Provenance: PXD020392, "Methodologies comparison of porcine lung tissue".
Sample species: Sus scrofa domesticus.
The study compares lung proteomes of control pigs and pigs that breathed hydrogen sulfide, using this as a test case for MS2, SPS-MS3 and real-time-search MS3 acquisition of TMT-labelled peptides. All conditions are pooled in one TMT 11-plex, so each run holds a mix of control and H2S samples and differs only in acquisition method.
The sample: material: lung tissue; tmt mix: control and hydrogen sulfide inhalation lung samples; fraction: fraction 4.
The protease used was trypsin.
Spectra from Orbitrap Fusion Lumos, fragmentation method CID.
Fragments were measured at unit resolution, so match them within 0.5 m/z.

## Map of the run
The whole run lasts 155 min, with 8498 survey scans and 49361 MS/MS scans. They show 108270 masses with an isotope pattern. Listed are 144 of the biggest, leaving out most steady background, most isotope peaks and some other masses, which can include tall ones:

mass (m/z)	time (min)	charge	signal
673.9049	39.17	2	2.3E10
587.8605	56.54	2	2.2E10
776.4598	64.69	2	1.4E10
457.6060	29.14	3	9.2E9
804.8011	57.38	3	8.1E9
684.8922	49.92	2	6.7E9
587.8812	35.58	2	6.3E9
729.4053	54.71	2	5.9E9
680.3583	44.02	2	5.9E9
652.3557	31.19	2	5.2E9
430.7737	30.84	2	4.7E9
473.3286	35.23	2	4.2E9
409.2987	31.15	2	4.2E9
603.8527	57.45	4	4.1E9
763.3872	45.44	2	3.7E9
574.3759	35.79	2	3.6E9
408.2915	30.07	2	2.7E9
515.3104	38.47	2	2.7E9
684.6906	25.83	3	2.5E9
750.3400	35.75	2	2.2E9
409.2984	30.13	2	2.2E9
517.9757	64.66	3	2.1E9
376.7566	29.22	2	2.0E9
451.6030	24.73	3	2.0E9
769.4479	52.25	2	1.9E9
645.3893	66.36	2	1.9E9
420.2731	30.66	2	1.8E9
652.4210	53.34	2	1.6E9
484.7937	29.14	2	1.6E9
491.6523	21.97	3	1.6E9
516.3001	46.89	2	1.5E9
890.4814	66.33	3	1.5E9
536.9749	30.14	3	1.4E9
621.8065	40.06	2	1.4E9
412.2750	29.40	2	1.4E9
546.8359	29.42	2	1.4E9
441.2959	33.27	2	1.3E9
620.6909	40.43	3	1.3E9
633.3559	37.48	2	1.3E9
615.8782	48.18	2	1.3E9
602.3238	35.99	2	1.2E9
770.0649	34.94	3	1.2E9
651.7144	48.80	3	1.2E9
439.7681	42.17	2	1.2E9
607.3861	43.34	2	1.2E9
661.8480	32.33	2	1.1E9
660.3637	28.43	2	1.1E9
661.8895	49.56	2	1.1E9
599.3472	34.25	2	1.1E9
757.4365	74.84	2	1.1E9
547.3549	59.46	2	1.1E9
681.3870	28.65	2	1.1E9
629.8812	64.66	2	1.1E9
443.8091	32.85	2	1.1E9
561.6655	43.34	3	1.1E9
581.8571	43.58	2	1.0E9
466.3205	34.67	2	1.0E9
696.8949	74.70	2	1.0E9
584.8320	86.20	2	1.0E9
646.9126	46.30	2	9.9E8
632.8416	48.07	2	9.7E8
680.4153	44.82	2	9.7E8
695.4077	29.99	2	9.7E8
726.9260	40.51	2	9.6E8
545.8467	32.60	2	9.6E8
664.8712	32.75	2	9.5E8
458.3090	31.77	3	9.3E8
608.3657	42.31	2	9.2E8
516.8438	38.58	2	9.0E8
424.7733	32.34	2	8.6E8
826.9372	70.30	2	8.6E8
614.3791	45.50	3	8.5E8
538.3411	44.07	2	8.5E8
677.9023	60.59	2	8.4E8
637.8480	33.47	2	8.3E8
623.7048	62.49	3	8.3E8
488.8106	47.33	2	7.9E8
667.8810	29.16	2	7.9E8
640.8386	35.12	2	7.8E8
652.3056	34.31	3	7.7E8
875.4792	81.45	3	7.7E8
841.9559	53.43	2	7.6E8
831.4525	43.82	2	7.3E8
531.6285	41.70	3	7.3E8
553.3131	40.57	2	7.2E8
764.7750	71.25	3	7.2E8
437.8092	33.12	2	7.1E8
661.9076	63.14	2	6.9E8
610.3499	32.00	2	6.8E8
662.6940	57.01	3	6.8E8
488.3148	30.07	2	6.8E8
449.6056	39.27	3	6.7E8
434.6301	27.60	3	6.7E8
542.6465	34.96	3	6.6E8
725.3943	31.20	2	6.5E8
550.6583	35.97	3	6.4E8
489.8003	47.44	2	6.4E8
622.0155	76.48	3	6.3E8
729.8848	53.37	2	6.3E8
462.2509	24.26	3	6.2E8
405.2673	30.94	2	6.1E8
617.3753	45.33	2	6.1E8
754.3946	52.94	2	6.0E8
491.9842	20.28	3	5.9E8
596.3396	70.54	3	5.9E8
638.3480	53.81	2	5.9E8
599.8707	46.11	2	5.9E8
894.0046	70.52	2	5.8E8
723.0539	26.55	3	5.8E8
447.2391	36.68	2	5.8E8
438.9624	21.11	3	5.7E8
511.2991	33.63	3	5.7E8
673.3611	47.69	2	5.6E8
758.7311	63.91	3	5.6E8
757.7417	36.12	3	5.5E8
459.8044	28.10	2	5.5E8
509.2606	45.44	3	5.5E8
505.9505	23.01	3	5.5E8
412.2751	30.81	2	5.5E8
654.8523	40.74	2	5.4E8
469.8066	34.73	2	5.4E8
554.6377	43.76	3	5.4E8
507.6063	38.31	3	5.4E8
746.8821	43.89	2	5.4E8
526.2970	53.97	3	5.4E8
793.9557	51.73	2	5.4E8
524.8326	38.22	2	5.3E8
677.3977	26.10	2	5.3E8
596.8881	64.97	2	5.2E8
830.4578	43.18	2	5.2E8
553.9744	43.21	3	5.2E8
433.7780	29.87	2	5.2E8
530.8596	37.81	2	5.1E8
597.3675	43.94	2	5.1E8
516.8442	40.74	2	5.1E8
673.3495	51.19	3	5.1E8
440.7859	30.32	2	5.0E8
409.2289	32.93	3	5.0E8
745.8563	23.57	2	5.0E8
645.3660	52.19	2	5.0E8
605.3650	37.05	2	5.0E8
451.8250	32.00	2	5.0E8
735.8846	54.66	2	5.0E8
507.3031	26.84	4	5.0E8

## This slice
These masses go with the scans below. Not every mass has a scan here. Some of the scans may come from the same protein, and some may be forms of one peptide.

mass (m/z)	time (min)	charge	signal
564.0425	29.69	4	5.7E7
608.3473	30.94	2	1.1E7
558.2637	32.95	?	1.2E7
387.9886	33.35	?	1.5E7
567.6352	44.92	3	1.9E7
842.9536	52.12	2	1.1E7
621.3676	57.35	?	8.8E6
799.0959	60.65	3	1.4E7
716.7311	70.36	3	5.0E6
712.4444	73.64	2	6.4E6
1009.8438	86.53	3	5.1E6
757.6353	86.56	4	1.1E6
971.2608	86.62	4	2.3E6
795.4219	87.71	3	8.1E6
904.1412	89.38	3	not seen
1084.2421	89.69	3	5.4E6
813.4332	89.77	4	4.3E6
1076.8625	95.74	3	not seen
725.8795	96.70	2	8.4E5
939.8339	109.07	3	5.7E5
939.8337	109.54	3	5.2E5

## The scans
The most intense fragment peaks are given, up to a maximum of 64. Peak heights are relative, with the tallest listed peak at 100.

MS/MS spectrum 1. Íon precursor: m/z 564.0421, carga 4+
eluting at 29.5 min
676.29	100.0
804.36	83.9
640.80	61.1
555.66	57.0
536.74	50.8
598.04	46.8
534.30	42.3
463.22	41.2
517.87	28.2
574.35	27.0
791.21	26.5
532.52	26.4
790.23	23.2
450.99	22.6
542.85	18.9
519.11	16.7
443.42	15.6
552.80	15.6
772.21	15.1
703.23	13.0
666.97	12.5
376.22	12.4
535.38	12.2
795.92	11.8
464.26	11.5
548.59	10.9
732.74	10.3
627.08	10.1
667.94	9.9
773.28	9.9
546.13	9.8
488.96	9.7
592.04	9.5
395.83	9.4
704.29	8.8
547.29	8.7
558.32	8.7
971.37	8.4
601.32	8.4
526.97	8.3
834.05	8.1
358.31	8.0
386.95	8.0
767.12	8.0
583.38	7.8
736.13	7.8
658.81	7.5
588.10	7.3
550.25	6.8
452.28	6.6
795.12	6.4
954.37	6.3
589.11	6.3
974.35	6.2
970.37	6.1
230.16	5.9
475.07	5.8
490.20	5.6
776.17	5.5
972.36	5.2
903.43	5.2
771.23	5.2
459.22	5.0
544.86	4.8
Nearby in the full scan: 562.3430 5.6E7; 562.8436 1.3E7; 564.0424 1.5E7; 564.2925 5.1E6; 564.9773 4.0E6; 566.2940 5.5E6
Interpreted peaks: 376.22 y1; 450.99 y10^3; 459.22 b2; 463.22 y2; 464.26 y2 iso1; 517.87 y12^3; 534.30 y3; 535.38 y3 iso1; 544.86 b8^2; 583.38 y8^2; 588.10 b3; 640.80 y9^2; 666.97 y10-H2O^2; 676.29 y10^2; 703.23 b4; 772.21 b5-H2O; 790.23 b5; 804.36 b12^2; 903.43 b6; 974.35 b7
ID: (+229.16)-QTEDSLANEHDHLASK(+229.16)
ID confidence: high, 99%

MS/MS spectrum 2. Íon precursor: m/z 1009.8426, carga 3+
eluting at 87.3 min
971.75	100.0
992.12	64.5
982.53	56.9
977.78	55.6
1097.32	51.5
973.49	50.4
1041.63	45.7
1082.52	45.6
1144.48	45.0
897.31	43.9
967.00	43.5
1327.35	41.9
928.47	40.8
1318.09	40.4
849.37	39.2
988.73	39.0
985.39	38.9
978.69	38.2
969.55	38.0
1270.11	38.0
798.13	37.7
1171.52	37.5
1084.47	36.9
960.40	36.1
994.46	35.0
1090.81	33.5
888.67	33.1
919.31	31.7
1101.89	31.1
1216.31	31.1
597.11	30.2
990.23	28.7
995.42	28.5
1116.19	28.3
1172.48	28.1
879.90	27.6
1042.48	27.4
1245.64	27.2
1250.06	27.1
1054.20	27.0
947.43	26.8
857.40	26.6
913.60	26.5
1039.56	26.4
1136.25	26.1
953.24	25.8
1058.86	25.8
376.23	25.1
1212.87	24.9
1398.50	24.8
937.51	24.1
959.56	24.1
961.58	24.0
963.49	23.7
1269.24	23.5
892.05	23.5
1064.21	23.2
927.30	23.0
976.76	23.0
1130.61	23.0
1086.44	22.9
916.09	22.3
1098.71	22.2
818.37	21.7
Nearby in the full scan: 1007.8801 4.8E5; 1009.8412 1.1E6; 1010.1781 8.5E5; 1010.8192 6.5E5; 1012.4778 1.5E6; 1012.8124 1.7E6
Interpreted peaks: 597.11 y5; 818.37 b13-H2O^2; 849.37 b5; 857.40 y7; 892.05 b14^2; 928.47 b6-H2O; 969.55 y16^2; 973.49 b15^2; 985.39 y8; 1041.63 y18^2; 1082.52 y9; 1086.44 b17^2; 1216.31 b19^2; 1245.64 y10
ID: (+229.16)-ELFTEPSGYISSLEYPQPYPPDLR
ID confidence: fairly high, 90%

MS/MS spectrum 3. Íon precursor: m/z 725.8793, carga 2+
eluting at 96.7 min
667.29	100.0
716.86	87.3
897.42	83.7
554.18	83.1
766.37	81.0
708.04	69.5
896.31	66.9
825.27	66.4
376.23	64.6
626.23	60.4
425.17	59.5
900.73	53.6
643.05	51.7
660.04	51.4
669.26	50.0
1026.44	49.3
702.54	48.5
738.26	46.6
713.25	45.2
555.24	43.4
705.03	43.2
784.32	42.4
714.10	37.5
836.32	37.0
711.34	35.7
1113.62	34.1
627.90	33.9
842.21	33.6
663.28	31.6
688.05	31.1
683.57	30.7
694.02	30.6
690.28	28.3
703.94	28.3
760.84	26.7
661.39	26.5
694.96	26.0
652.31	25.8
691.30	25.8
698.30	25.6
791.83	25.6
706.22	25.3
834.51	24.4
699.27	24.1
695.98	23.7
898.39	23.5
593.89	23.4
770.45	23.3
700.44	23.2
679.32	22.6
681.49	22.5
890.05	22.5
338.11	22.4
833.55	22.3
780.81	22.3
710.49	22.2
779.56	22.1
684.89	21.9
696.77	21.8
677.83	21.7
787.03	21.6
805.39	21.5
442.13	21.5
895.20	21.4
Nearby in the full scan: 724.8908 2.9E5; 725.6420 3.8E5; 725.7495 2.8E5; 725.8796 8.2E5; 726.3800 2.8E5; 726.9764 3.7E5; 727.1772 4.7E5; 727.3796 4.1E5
Interpreted peaks: 338.11 y2; 425.17 y3; 442.13 b5; 554.18 y4; 626.23 b7; 667.29 y5; 669.26 y13^2; 713.25 b8; 716.86 precursor-H2O^2; 738.26 y6; 784.32 b9; 825.27 y7; 896.31 y8; 897.42 b10; 898.39 b10 iso1; 1026.44 b11; 1113.62 b12
ID: (+42.01)-AALSGLASALESYR
ID confidence: high, 99%

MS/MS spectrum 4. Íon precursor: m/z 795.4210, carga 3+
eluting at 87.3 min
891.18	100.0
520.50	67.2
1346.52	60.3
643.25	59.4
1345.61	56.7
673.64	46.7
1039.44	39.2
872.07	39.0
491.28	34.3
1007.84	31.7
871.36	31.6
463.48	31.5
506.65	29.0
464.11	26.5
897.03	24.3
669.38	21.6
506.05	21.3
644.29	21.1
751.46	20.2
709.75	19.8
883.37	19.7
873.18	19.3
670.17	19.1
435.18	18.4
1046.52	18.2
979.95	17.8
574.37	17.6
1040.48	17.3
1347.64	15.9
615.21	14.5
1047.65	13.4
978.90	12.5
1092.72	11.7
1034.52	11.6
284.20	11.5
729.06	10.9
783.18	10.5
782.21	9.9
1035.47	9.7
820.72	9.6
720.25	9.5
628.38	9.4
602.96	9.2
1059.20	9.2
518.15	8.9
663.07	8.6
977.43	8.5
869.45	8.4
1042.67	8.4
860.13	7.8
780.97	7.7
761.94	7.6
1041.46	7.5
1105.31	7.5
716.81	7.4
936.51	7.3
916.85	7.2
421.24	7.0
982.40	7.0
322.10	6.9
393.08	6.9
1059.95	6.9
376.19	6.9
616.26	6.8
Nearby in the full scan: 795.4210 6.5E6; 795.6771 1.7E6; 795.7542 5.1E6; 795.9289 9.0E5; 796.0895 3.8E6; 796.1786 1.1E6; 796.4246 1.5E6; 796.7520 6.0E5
Interpreted peaks: 322.10 y2; 393.08 b1; 435.18 y3; 463.48 b6^2; 520.50 b7^2; 615.21 a3; 643.25 b3; 644.29 b3 iso1; 669.38 y5; 673.64 y11^2; 751.46 b11^2; 869.45 b5; 871.36 y15^2; 883.37 y7; 1039.44 b7; 1040.48 b7 iso1; 1046.52 y8; 1047.65 y8 iso1; 1105.31 b17^2; 1345.61 y11
ID: (+229.16)-YLHPEGLPSDYTISFLFR
ID confidence: high, 99%

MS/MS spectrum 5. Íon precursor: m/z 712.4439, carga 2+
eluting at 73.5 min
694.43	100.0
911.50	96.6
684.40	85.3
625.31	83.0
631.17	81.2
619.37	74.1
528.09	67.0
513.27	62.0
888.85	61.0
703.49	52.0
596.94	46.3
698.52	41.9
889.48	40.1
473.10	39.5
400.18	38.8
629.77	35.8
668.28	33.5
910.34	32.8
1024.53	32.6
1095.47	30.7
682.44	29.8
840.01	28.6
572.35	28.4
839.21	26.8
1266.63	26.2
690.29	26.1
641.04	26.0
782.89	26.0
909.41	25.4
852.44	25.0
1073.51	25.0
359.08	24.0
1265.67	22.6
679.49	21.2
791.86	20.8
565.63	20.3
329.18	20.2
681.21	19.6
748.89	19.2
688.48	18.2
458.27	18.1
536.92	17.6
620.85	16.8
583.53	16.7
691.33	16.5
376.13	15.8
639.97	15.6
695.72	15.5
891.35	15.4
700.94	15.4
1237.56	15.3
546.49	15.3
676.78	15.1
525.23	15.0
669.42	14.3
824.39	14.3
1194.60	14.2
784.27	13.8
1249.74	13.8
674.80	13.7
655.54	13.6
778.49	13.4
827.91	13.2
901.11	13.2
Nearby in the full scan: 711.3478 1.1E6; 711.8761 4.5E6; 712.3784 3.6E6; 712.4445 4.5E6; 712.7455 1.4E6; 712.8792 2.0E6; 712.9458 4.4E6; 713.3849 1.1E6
Interpreted peaks: 400.18 b2; 458.27 y4; 513.27 b3; 572.35 y5; 703.49 precursor-H2O^2; 852.44 b6; 911.50 y8; 1024.53 y9; 1249.74 b10
ID: (+229.16)-GIIPLENLGIR
ID confidence: high, 99%

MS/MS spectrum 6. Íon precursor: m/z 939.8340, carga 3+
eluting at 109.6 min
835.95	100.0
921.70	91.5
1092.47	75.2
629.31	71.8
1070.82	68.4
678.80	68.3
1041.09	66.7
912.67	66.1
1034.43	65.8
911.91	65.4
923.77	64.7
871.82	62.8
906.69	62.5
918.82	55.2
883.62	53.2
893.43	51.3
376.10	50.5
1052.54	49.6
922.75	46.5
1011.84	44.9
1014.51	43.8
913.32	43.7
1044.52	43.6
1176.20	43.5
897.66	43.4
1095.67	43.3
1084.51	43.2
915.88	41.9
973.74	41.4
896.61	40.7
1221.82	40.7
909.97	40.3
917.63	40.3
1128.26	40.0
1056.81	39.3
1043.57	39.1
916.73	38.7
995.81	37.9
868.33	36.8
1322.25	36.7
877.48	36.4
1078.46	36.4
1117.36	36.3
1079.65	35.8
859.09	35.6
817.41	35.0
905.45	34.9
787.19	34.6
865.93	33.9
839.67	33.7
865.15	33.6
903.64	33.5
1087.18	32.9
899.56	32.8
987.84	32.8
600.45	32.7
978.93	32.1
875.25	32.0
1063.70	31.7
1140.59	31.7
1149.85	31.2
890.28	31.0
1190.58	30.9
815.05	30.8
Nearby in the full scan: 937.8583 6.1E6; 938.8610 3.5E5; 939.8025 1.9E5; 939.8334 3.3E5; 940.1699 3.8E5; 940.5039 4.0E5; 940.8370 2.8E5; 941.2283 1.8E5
Interpreted peaks: 835.95 b11^2; 905.45 y8; 1034.43 y9; 1070.82 b15^2; 1322.25 b20^2
ID: (+229.16)-LK(+229.16)DEIAEVANEIENLGSTEER
ID confidence: fairly high, 90%

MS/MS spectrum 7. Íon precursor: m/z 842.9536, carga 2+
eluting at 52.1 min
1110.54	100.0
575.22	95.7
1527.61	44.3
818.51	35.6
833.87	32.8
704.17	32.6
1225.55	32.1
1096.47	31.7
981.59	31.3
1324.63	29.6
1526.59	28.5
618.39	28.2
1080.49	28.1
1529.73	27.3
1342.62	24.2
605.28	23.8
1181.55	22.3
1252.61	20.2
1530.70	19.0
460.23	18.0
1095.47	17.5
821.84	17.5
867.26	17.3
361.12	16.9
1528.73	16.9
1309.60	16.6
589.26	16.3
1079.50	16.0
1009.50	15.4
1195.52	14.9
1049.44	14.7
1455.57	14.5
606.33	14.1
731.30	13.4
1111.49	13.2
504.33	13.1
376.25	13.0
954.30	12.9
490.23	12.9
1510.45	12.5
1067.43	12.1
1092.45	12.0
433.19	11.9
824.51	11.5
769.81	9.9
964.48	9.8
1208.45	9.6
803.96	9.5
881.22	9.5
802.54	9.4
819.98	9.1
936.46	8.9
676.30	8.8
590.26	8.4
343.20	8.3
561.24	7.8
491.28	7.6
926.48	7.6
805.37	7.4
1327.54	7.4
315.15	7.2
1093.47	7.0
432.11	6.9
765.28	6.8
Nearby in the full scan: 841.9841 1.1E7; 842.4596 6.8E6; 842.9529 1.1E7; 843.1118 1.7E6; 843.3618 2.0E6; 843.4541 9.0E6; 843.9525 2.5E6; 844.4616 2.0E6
Interpreted peaks: 361.12 b1; 376.25 y1; 432.11 a2; 433.19 y2; 460.23 b2; 504.33 y3; 575.22 b3; 618.39 y4; 676.30 a4; 704.17 b4; 731.30 y5; 818.51 y6; 833.87 precursor-H2O^2; 867.26 b5; 926.48 a6; 936.46 b6-H2O; 954.30 b6; 964.48 y7-NH3; 981.59 y7; 1049.44 b7-H2O; 1067.43 b7; 1110.54 y8; 1111.49 y8 iso1; 1181.55 b8; 1225.55 y9; 1252.61 b9; 1309.60 b10; 1324.63 y10
ID: (+229.16)-MVDEYSLNAGK(+229.16)
ID confidence: high, 99%

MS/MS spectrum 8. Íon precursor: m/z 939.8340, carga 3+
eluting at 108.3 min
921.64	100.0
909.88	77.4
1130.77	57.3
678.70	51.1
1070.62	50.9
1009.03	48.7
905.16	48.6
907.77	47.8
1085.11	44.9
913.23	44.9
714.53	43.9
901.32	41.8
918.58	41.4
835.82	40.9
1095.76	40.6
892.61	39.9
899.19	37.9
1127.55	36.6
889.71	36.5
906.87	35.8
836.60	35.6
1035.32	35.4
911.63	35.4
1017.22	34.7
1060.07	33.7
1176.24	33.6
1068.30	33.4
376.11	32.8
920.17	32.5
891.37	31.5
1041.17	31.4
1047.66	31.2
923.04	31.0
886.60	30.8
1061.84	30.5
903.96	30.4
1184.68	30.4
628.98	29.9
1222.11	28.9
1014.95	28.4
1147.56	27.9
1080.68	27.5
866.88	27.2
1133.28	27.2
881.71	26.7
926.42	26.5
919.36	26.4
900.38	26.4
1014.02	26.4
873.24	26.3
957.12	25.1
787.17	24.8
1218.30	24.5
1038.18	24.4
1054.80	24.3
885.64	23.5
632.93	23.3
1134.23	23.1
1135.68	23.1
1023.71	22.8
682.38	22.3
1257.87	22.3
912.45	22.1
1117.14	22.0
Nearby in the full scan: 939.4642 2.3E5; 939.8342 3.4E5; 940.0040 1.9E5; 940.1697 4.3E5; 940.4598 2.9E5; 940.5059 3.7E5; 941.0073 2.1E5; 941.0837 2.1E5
Interpreted peaks: 682.38 b2-H2O; 714.53 b9^2; 835.82 b11^2; 892.61 b12^2; 926.42 b4-H2O; 957.12 b13^2; 1014.02 b14^2; 1070.62 b15^2; 1147.56 y10; 1257.87 b19^2 or b7
ID: (+229.16)-LK(+229.16)DEIAEVANEIENLGSTEER
ID confidence: fairly high, 90%

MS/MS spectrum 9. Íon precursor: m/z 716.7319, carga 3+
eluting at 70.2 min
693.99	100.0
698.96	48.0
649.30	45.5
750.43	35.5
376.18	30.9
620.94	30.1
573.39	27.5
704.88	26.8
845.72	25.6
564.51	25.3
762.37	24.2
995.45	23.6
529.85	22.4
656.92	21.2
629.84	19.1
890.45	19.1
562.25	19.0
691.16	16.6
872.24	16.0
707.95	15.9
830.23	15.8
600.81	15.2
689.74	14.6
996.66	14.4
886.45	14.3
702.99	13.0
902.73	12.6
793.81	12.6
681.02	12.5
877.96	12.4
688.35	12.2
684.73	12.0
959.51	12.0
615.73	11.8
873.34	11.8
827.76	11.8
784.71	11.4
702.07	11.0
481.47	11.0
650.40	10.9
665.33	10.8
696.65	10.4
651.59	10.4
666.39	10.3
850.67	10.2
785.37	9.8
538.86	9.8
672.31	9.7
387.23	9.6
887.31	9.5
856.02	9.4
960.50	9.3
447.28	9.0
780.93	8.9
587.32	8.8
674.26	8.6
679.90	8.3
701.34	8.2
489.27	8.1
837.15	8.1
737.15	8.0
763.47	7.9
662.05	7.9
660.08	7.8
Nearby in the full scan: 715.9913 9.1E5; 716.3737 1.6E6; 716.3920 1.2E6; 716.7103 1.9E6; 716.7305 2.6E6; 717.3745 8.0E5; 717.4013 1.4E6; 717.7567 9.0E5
Interpreted peaks: 376.18 y1; 529.85 b7^2; 562.25 y2; 573.39 b8^2; 620.94 b9-H2O^2; 629.84 b9^2; 649.30 y3; 650.40 y3 iso1; 693.99 b10^2; 701.34 b4-H2O; 750.43 b11^2; 762.37 y4; 763.47 y4 iso1; 793.81 b12^2; 890.45 y5
ID: (+229.16)-YNVLSHDSIQISWK(+229.16)
ID confidence: high, 99%

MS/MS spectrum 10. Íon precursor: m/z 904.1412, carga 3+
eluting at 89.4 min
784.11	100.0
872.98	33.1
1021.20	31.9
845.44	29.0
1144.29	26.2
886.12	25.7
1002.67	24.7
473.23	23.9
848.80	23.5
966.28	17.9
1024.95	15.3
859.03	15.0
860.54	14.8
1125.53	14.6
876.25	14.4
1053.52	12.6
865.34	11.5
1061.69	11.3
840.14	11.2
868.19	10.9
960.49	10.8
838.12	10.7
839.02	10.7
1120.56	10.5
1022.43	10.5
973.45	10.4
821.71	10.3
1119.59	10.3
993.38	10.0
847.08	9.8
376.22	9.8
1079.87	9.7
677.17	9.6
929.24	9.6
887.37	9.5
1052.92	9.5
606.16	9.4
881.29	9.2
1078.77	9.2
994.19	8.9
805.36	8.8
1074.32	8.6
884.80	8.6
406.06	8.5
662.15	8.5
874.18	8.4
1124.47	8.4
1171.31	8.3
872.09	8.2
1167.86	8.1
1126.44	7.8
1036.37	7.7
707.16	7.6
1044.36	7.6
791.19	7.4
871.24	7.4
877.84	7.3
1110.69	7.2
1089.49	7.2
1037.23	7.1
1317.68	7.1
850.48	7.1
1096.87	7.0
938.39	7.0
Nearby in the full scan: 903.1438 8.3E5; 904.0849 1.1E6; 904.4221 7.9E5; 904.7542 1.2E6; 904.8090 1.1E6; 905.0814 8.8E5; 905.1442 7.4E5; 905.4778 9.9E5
Interpreted peaks: 406.06 y3; 606.16 y5; 662.15 y11^2; 707.16 y6; 838.12 y7; 860.54 b6; 872.98 b14^2; 966.28 y8; 1002.67 b16^2; 1052.92 b17^2; 1096.87 b18^2; 1317.68 b10
ID: (+229.16)-TLFLGVTDLQADQIQMTSLC(+57.02)AR
ID confidence: fairly high, 90%

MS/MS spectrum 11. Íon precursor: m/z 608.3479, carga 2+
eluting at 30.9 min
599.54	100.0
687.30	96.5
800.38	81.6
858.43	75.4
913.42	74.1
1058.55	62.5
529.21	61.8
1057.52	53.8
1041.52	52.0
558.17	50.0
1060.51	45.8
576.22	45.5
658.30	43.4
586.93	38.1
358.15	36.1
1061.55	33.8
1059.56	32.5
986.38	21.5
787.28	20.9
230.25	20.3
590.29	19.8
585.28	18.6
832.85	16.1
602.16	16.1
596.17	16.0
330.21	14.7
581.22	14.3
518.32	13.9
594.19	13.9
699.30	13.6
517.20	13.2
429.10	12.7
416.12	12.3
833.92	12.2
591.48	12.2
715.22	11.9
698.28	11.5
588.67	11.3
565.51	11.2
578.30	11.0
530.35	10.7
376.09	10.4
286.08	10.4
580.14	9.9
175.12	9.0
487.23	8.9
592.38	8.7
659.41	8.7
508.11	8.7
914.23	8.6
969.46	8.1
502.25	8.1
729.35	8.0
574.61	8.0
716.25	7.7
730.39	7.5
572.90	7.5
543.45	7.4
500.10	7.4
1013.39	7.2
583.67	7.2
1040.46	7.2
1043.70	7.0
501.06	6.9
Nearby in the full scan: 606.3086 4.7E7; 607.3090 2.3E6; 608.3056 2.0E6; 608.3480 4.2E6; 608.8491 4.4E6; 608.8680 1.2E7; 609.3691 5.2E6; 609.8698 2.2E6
Interpreted peaks: 175.12 y1; 286.08 y2-NH3; 330.21 a1; 358.15 b1; 416.12 y3; 429.10 b2; 529.21 y4; 530.35 y4 iso1; 558.17 b3; 599.54 precursor-H2O^2; 658.30 y5; 659.41 y5 iso1; 687.30 b4; 787.28 y6; 800.38 b5; 858.43 y7; 913.42 b6; 914.23 b6 iso1; 1041.52 b7
ID: (+229.16)-QAEEIIQR
ID confidence: high, 99%

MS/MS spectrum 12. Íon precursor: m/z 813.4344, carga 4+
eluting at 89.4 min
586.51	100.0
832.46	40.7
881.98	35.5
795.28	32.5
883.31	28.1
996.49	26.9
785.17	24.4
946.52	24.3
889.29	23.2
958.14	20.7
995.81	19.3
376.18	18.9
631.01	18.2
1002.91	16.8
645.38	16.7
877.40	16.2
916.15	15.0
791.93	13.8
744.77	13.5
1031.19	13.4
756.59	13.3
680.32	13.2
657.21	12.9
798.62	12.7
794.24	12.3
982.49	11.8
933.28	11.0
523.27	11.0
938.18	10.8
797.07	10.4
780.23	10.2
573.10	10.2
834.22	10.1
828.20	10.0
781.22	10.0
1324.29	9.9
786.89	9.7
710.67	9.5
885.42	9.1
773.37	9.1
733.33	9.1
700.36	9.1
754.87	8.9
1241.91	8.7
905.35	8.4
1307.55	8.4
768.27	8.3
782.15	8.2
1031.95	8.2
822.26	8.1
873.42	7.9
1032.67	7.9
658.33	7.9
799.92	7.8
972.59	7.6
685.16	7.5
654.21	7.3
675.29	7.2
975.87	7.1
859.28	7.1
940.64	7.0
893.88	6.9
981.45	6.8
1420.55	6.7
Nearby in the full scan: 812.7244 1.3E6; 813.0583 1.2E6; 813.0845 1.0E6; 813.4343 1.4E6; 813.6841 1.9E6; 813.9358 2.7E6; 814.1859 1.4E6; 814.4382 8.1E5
Interpreted peaks: 376.18 y1; 586.51 y3; 631.01 y9^2; 733.33 y4; 768.27 b12^2; 832.46 b13^2; 859.28 y13^2; 881.98 b14^2; 905.35 b6; 916.15 y14^2; 946.52 b15^2; 972.59 y15^2; 1307.55 b10; 1420.55 b11
ID: (+229.16)-IVYNN(+0.98)ADGTEINEVEVDPITTFPLK(+229.16)
ID confidence: low, 50%
Not ruled out: (+229.16)-IVYN(+0.98)NADGTEINEVEVDPITTFPLK(+229.16) [low, 45%]

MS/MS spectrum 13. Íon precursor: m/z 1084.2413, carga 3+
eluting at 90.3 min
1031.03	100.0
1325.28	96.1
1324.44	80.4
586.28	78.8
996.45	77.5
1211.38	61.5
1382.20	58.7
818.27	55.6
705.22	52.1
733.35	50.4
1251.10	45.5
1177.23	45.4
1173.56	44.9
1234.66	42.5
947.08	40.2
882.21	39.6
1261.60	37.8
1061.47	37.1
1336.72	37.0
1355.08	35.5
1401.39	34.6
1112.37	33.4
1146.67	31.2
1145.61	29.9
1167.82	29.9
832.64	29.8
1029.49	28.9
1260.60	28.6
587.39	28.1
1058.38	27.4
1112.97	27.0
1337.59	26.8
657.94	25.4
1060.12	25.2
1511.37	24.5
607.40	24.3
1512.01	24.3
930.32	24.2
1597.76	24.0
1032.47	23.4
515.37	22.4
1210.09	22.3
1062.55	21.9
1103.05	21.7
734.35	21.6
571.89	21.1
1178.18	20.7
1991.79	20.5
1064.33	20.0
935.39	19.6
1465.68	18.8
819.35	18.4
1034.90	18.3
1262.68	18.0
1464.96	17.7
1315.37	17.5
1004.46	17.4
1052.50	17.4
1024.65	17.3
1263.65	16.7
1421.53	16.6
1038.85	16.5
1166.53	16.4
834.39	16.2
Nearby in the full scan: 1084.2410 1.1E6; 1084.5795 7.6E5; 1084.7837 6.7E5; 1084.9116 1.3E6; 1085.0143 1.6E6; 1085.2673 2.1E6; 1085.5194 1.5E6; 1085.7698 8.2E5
Interpreted peaks: 586.28 y3; 587.39 y3 iso1; 733.35 y4; 734.35 y4 iso1; 832.64 b13^2; 834.39 y5 or b5; 882.21 b14^2; 935.39 y6; 996.45 b16^2; 1145.61 y8; 1173.56 y19^2; 1260.60 y9
ID: (+229.16)-IVYN(+0.98)NADGTEINEVEVDPITTFPLK(+229.16)
ID confidence: very low, 35%
Not ruled out: (+229.16)-IVYNN(+0.98)ADGTEINEVEVDPITTFPLK(+229.16) [very low, 35%]; (+229.16)-IVYNNADGTEIN(+0.98)EVEVDPITTFPLK(+229.16) [very low, 15%]

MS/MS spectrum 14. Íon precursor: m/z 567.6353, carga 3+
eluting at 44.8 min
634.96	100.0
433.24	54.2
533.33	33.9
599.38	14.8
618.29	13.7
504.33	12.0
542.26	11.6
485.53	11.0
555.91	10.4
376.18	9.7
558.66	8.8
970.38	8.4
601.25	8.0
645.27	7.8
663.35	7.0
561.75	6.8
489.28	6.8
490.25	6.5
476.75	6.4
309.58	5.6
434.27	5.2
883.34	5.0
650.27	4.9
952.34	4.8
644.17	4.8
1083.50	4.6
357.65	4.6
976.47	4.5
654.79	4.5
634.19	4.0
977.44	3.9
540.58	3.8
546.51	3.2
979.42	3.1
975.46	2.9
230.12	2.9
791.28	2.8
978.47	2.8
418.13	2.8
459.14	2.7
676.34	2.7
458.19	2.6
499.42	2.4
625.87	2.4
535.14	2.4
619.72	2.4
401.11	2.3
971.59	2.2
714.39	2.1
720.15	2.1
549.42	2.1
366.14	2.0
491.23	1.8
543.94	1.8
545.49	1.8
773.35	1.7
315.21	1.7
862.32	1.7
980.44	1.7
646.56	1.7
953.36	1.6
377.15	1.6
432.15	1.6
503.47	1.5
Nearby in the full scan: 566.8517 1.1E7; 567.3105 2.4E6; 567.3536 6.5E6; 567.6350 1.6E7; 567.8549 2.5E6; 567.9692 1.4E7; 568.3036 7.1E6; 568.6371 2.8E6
Compared with scan 7, this peptide measures about 15.99 Da heavier. Recurring here: that scan's y1, y2, y3 and y4. Shifted by that mass: that scan's b5 to 883.34, b6 to 970.38, b7 to 1083.50.
Interpreted peaks: 366.14 y5^2; 376.18 y1; 433.24 y2; 434.27 y2 iso1; 458.19 b2-H2O; 485.53 b6^2; 504.33 y3; 533.33 b7-H2O^2; 542.26 b7^2; 555.91 y8^2; 599.38 b8^2; 618.29 y4; 634.96 b9^2; 714.39 y5-NH3; 883.34 b5; 952.34 b6-H2O; 953.36 b6-H2O iso1; 970.38 b6; 1083.50 b7
ID: (+229.16)-M(+15.99)VDEYSLNAGK(+229.16)
ID confidence: high, 99%

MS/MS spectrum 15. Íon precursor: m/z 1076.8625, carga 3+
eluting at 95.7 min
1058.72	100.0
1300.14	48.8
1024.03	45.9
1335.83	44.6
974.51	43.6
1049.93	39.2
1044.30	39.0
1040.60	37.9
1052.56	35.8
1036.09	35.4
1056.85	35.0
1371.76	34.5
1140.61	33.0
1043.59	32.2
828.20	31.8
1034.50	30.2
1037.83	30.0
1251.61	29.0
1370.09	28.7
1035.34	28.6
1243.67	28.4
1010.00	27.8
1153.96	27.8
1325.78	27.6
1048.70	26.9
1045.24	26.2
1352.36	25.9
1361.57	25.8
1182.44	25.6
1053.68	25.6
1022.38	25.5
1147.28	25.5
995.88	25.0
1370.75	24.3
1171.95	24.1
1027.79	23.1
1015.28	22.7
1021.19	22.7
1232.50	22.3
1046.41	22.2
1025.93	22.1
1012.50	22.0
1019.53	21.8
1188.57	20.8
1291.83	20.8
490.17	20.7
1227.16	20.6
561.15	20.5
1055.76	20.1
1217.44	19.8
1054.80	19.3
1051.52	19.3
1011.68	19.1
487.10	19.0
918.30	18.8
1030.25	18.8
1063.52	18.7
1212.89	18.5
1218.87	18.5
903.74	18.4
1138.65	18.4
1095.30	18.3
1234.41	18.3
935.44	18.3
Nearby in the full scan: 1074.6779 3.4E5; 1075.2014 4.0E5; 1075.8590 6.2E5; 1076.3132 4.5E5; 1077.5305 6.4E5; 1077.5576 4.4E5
Interpreted peaks: 490.17 y2; 935.44 y6; 974.51 b16^2; 1015.28 y15^2 or b17-H2O^2; 1022.38 y7; 1024.03 b17^2; 1138.65 b19-H2O^2; 1182.44 y8; 1325.78 b22-H2O^2; 1370.09 b23^2
ID: (+229.16)-GPN(+0.98)GNSAPFQLQMFDIVC(+57.02)STSWANK(+229.16)
ID confidence: low, 55%
Not ruled out: (+229.16)-GPNGN(+0.98)SAPFQLQMFDIVC(+57.02)STSWANK(+229.16) [very low, 10%]

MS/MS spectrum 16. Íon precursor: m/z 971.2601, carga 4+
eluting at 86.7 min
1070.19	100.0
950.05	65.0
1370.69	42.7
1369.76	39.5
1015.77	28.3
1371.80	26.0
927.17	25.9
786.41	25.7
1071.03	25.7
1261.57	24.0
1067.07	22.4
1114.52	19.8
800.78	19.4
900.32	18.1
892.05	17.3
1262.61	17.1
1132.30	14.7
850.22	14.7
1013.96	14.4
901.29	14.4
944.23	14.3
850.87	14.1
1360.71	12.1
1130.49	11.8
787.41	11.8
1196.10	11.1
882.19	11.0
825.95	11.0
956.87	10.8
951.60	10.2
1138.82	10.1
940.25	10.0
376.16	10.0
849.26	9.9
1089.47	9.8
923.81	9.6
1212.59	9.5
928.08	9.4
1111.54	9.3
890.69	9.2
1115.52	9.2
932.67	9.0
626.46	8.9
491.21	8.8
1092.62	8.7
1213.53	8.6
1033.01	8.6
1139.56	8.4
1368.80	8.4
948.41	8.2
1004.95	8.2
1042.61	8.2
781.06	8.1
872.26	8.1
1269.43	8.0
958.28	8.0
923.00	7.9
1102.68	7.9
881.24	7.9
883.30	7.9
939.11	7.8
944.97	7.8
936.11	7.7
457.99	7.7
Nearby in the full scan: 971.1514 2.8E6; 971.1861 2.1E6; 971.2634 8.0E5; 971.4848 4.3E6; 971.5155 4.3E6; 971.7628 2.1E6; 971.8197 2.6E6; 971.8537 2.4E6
Interpreted peaks: 376.16 y1; 491.21 y2; 786.41 y5 or b5; 881.24 b14^2; 900.32 y6; 923.00 b15-H2O^2; 1013.96 b16^2; 1033.01 y26^3; 1070.19 b17^2; 1111.54 y18^2 or b8-H2O; 1269.43 y10-H2O
ID: (+229.16)-TENVLVDEPLIHATTYIPLMDNADSNPVVDK(+229.16)
ID confidence: fairly high, 90%

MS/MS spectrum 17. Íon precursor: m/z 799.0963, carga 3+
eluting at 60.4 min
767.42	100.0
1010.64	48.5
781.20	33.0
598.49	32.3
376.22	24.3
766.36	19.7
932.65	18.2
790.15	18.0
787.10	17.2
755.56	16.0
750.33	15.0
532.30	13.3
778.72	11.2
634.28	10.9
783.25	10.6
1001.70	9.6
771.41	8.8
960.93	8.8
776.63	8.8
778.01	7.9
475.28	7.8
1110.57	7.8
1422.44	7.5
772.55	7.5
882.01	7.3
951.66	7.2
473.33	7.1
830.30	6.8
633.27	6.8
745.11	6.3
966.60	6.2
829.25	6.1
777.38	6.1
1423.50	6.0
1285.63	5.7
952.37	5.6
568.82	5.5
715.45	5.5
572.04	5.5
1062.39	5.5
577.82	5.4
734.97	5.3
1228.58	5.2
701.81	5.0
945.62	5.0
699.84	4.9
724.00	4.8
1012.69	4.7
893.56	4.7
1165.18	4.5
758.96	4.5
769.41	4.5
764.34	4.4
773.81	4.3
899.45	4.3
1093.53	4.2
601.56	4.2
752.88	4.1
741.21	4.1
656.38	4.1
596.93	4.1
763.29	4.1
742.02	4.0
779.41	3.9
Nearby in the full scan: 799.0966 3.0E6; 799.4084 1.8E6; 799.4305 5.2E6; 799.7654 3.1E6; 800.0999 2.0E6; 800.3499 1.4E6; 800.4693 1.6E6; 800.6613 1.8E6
Interpreted peaks: 376.22 y1; 475.28 y2; 532.30 y3; 577.82 b10-H2O^2; 598.49 b4; 633.27 y4; 634.28 b11-H2O^2; 715.45 b13^2; 750.33 y13^2; 882.01 b16^2; 899.45 y16^2; 932.65 b17^2; 960.93 b18^2; 1001.70 b19-H2O^2; 1010.64 b19^2; 1093.53 y9-NH3; 1110.57 y9; 1285.63 b11
ID: (+229.16)-GTPIPDSSTSLGSGEFTGVK(+229.16)
ID confidence: fairly high, 90%

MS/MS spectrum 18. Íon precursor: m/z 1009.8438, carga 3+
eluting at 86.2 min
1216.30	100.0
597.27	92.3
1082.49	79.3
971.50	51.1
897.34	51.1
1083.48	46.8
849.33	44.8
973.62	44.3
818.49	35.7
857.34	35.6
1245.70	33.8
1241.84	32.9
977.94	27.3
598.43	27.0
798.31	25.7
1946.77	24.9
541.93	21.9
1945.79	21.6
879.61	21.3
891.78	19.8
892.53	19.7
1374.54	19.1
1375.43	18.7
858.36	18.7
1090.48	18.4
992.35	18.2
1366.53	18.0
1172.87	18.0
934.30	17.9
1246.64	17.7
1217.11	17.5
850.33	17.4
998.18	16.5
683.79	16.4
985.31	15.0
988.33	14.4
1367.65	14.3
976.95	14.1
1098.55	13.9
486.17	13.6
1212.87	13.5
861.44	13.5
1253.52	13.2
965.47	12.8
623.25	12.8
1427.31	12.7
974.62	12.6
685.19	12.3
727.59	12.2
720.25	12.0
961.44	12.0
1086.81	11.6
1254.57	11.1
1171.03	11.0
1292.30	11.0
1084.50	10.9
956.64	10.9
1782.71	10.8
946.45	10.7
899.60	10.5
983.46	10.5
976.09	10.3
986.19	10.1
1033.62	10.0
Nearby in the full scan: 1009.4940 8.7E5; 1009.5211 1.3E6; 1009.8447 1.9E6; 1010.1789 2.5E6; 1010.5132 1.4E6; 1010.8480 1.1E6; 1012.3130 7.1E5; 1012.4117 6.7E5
The same precursor as scan 2. Recurring here: that scan's b14^2, b15^2, b19^2, y5, y7, y8, y9 and y10.
Interpreted peaks: 541.93 y9^2; 597.27 y5; 598.43 y5 iso1; 623.25 y10^2; 683.79 b10^2; 720.25 b4; 818.49 b13-H2O^2; 849.33 b5; 850.33 b5 iso1; 857.34 y7; 858.36 y7 iso1; 891.78 b14^2; 946.45 b6; 973.62 b15^2; 985.31 y8; 986.19 y8 iso1; 998.18 y17^2; 1082.49 y9; 1083.48 y9 iso1; 1090.48 b8; 1216.30 b19^2; 1245.70 y10; 1246.64 y10 iso1; 1253.52 b9; 1254.57 b9 iso1; 1366.53 b10; 1367.65 b10 iso1; 1374.54 y11; 1375.43 y11 iso1; 1427.31 b23^2; 1782.71 b14; 1945.79 b15; 1946.77 b15 iso1
ID: (+229.16)-ELFTEPSGYISSLEYPQPYPPDLR
ID confidence: high, 99%

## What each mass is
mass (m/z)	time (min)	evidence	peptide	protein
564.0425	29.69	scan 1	(+229.16)-QTEDSLANEHDHLASK(+229.16)	KTN1
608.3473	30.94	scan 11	(+229.16)-QAEEIIQR	Interferon induced protein with tetratricopeptide repeats 5 (A0A8D0N6F6)
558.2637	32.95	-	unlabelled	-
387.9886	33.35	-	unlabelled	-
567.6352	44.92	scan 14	(+229.16)-M(+15.99)VDEYSLNAGK(+229.16)	HKDC1
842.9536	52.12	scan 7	(+229.16)-MVDEYSLNAGK(+229.16)	HKDC1
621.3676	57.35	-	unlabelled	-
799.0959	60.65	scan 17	(+229.16)-GTPIPDSSTSLGSGEFTGVK(+229.16)	EPS15L1
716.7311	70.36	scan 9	(+229.16)-YNVLSHDSIQISWK(+229.16)	Collagen alpha-1(XIV) chain (A0A480LFD9)
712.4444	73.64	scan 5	(+229.16)-GIIPLENLGIR	Cytohesin 1 (A0A4X1ULN0)
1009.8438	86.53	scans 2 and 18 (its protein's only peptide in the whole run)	(+229.16)-ELFTEPSGYISSLEYPQPYPPDLR	C1RL (rests on one peptide)
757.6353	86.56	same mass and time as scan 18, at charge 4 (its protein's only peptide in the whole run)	(+229.16)-ELFTEPSGYISSLEYPQPYPPDLR	C1RL (rests on one peptide)
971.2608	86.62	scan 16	(+229.16)-TENVLVDEPLIHATTYIPLMDNADSNPVVDK(+229.16)	KTN1
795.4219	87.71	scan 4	(+229.16)-YLHPEGLPSDYTISFLFR	Collagen alpha-1(XIV) chain (A0A480LFD9)
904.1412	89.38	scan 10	(+229.16)-TLFLGVTDLQADQIQMTSLC(+57.02)AR	Collagen alpha-1(XIV) chain (A0A480LFD9)
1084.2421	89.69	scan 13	(+229.16)-IVYN(+0.98)NADGTEINEVEVDPITTFPLK(+229.16) (site uncertain)	Collagen alpha-1(XIV) chain (A0A480LFD9)
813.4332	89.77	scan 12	(+229.16)-IVYNN(+0.98)ADGTEINEVEVDPITTFPLK(+229.16) (site uncertain)	Collagen alpha-1(XIV) chain (A0A480LFD9)
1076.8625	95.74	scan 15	(+229.16)-GPN(+0.98)GNSAPFQLQMFDIVC(+57.02)STSWANK(+229.16) (uncertain)	Collagen alpha-1(XIV) chain (A0A480LFD9), if the peptide is right
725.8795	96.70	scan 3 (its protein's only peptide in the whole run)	(+42.01)-AALSGLASALESYR	Peroxisomal membrane protein 11C (A0A8D1FSI3) (rests on one peptide)
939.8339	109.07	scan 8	(+229.16)-LK(+229.16)DEIAEVANEIENLGSTEER	Cytohesin 1 (A0A4X1ULN0)
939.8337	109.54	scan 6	(+229.16)-LK(+229.16)DEIAEVANEIENLGSTEER	Cytohesin 1 (A0A4X1ULN0)

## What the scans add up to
- Scans 1 and 16: 2 peptides of Kinectin 1 (KTN1, A0A4X1W7P8). These scans cover residues 218-248 and 618-633 of its 1380 residues.
- Scans 4, 9, 10, 12 and 13: 4 peptides of Collagen alpha-1(XIV) chain (A0A480LFD9). These scans cover residues 38-51, 586-610, 936-957 and 1295-1312 of its 1799 residues. Scan 15 may belong here too.
- Scans 5, 6 and 8: 2 peptides of Cytohesin 1 (A0A4X1ULN0). These scans cover residues 56-76 and 321-331 of its 416 residues.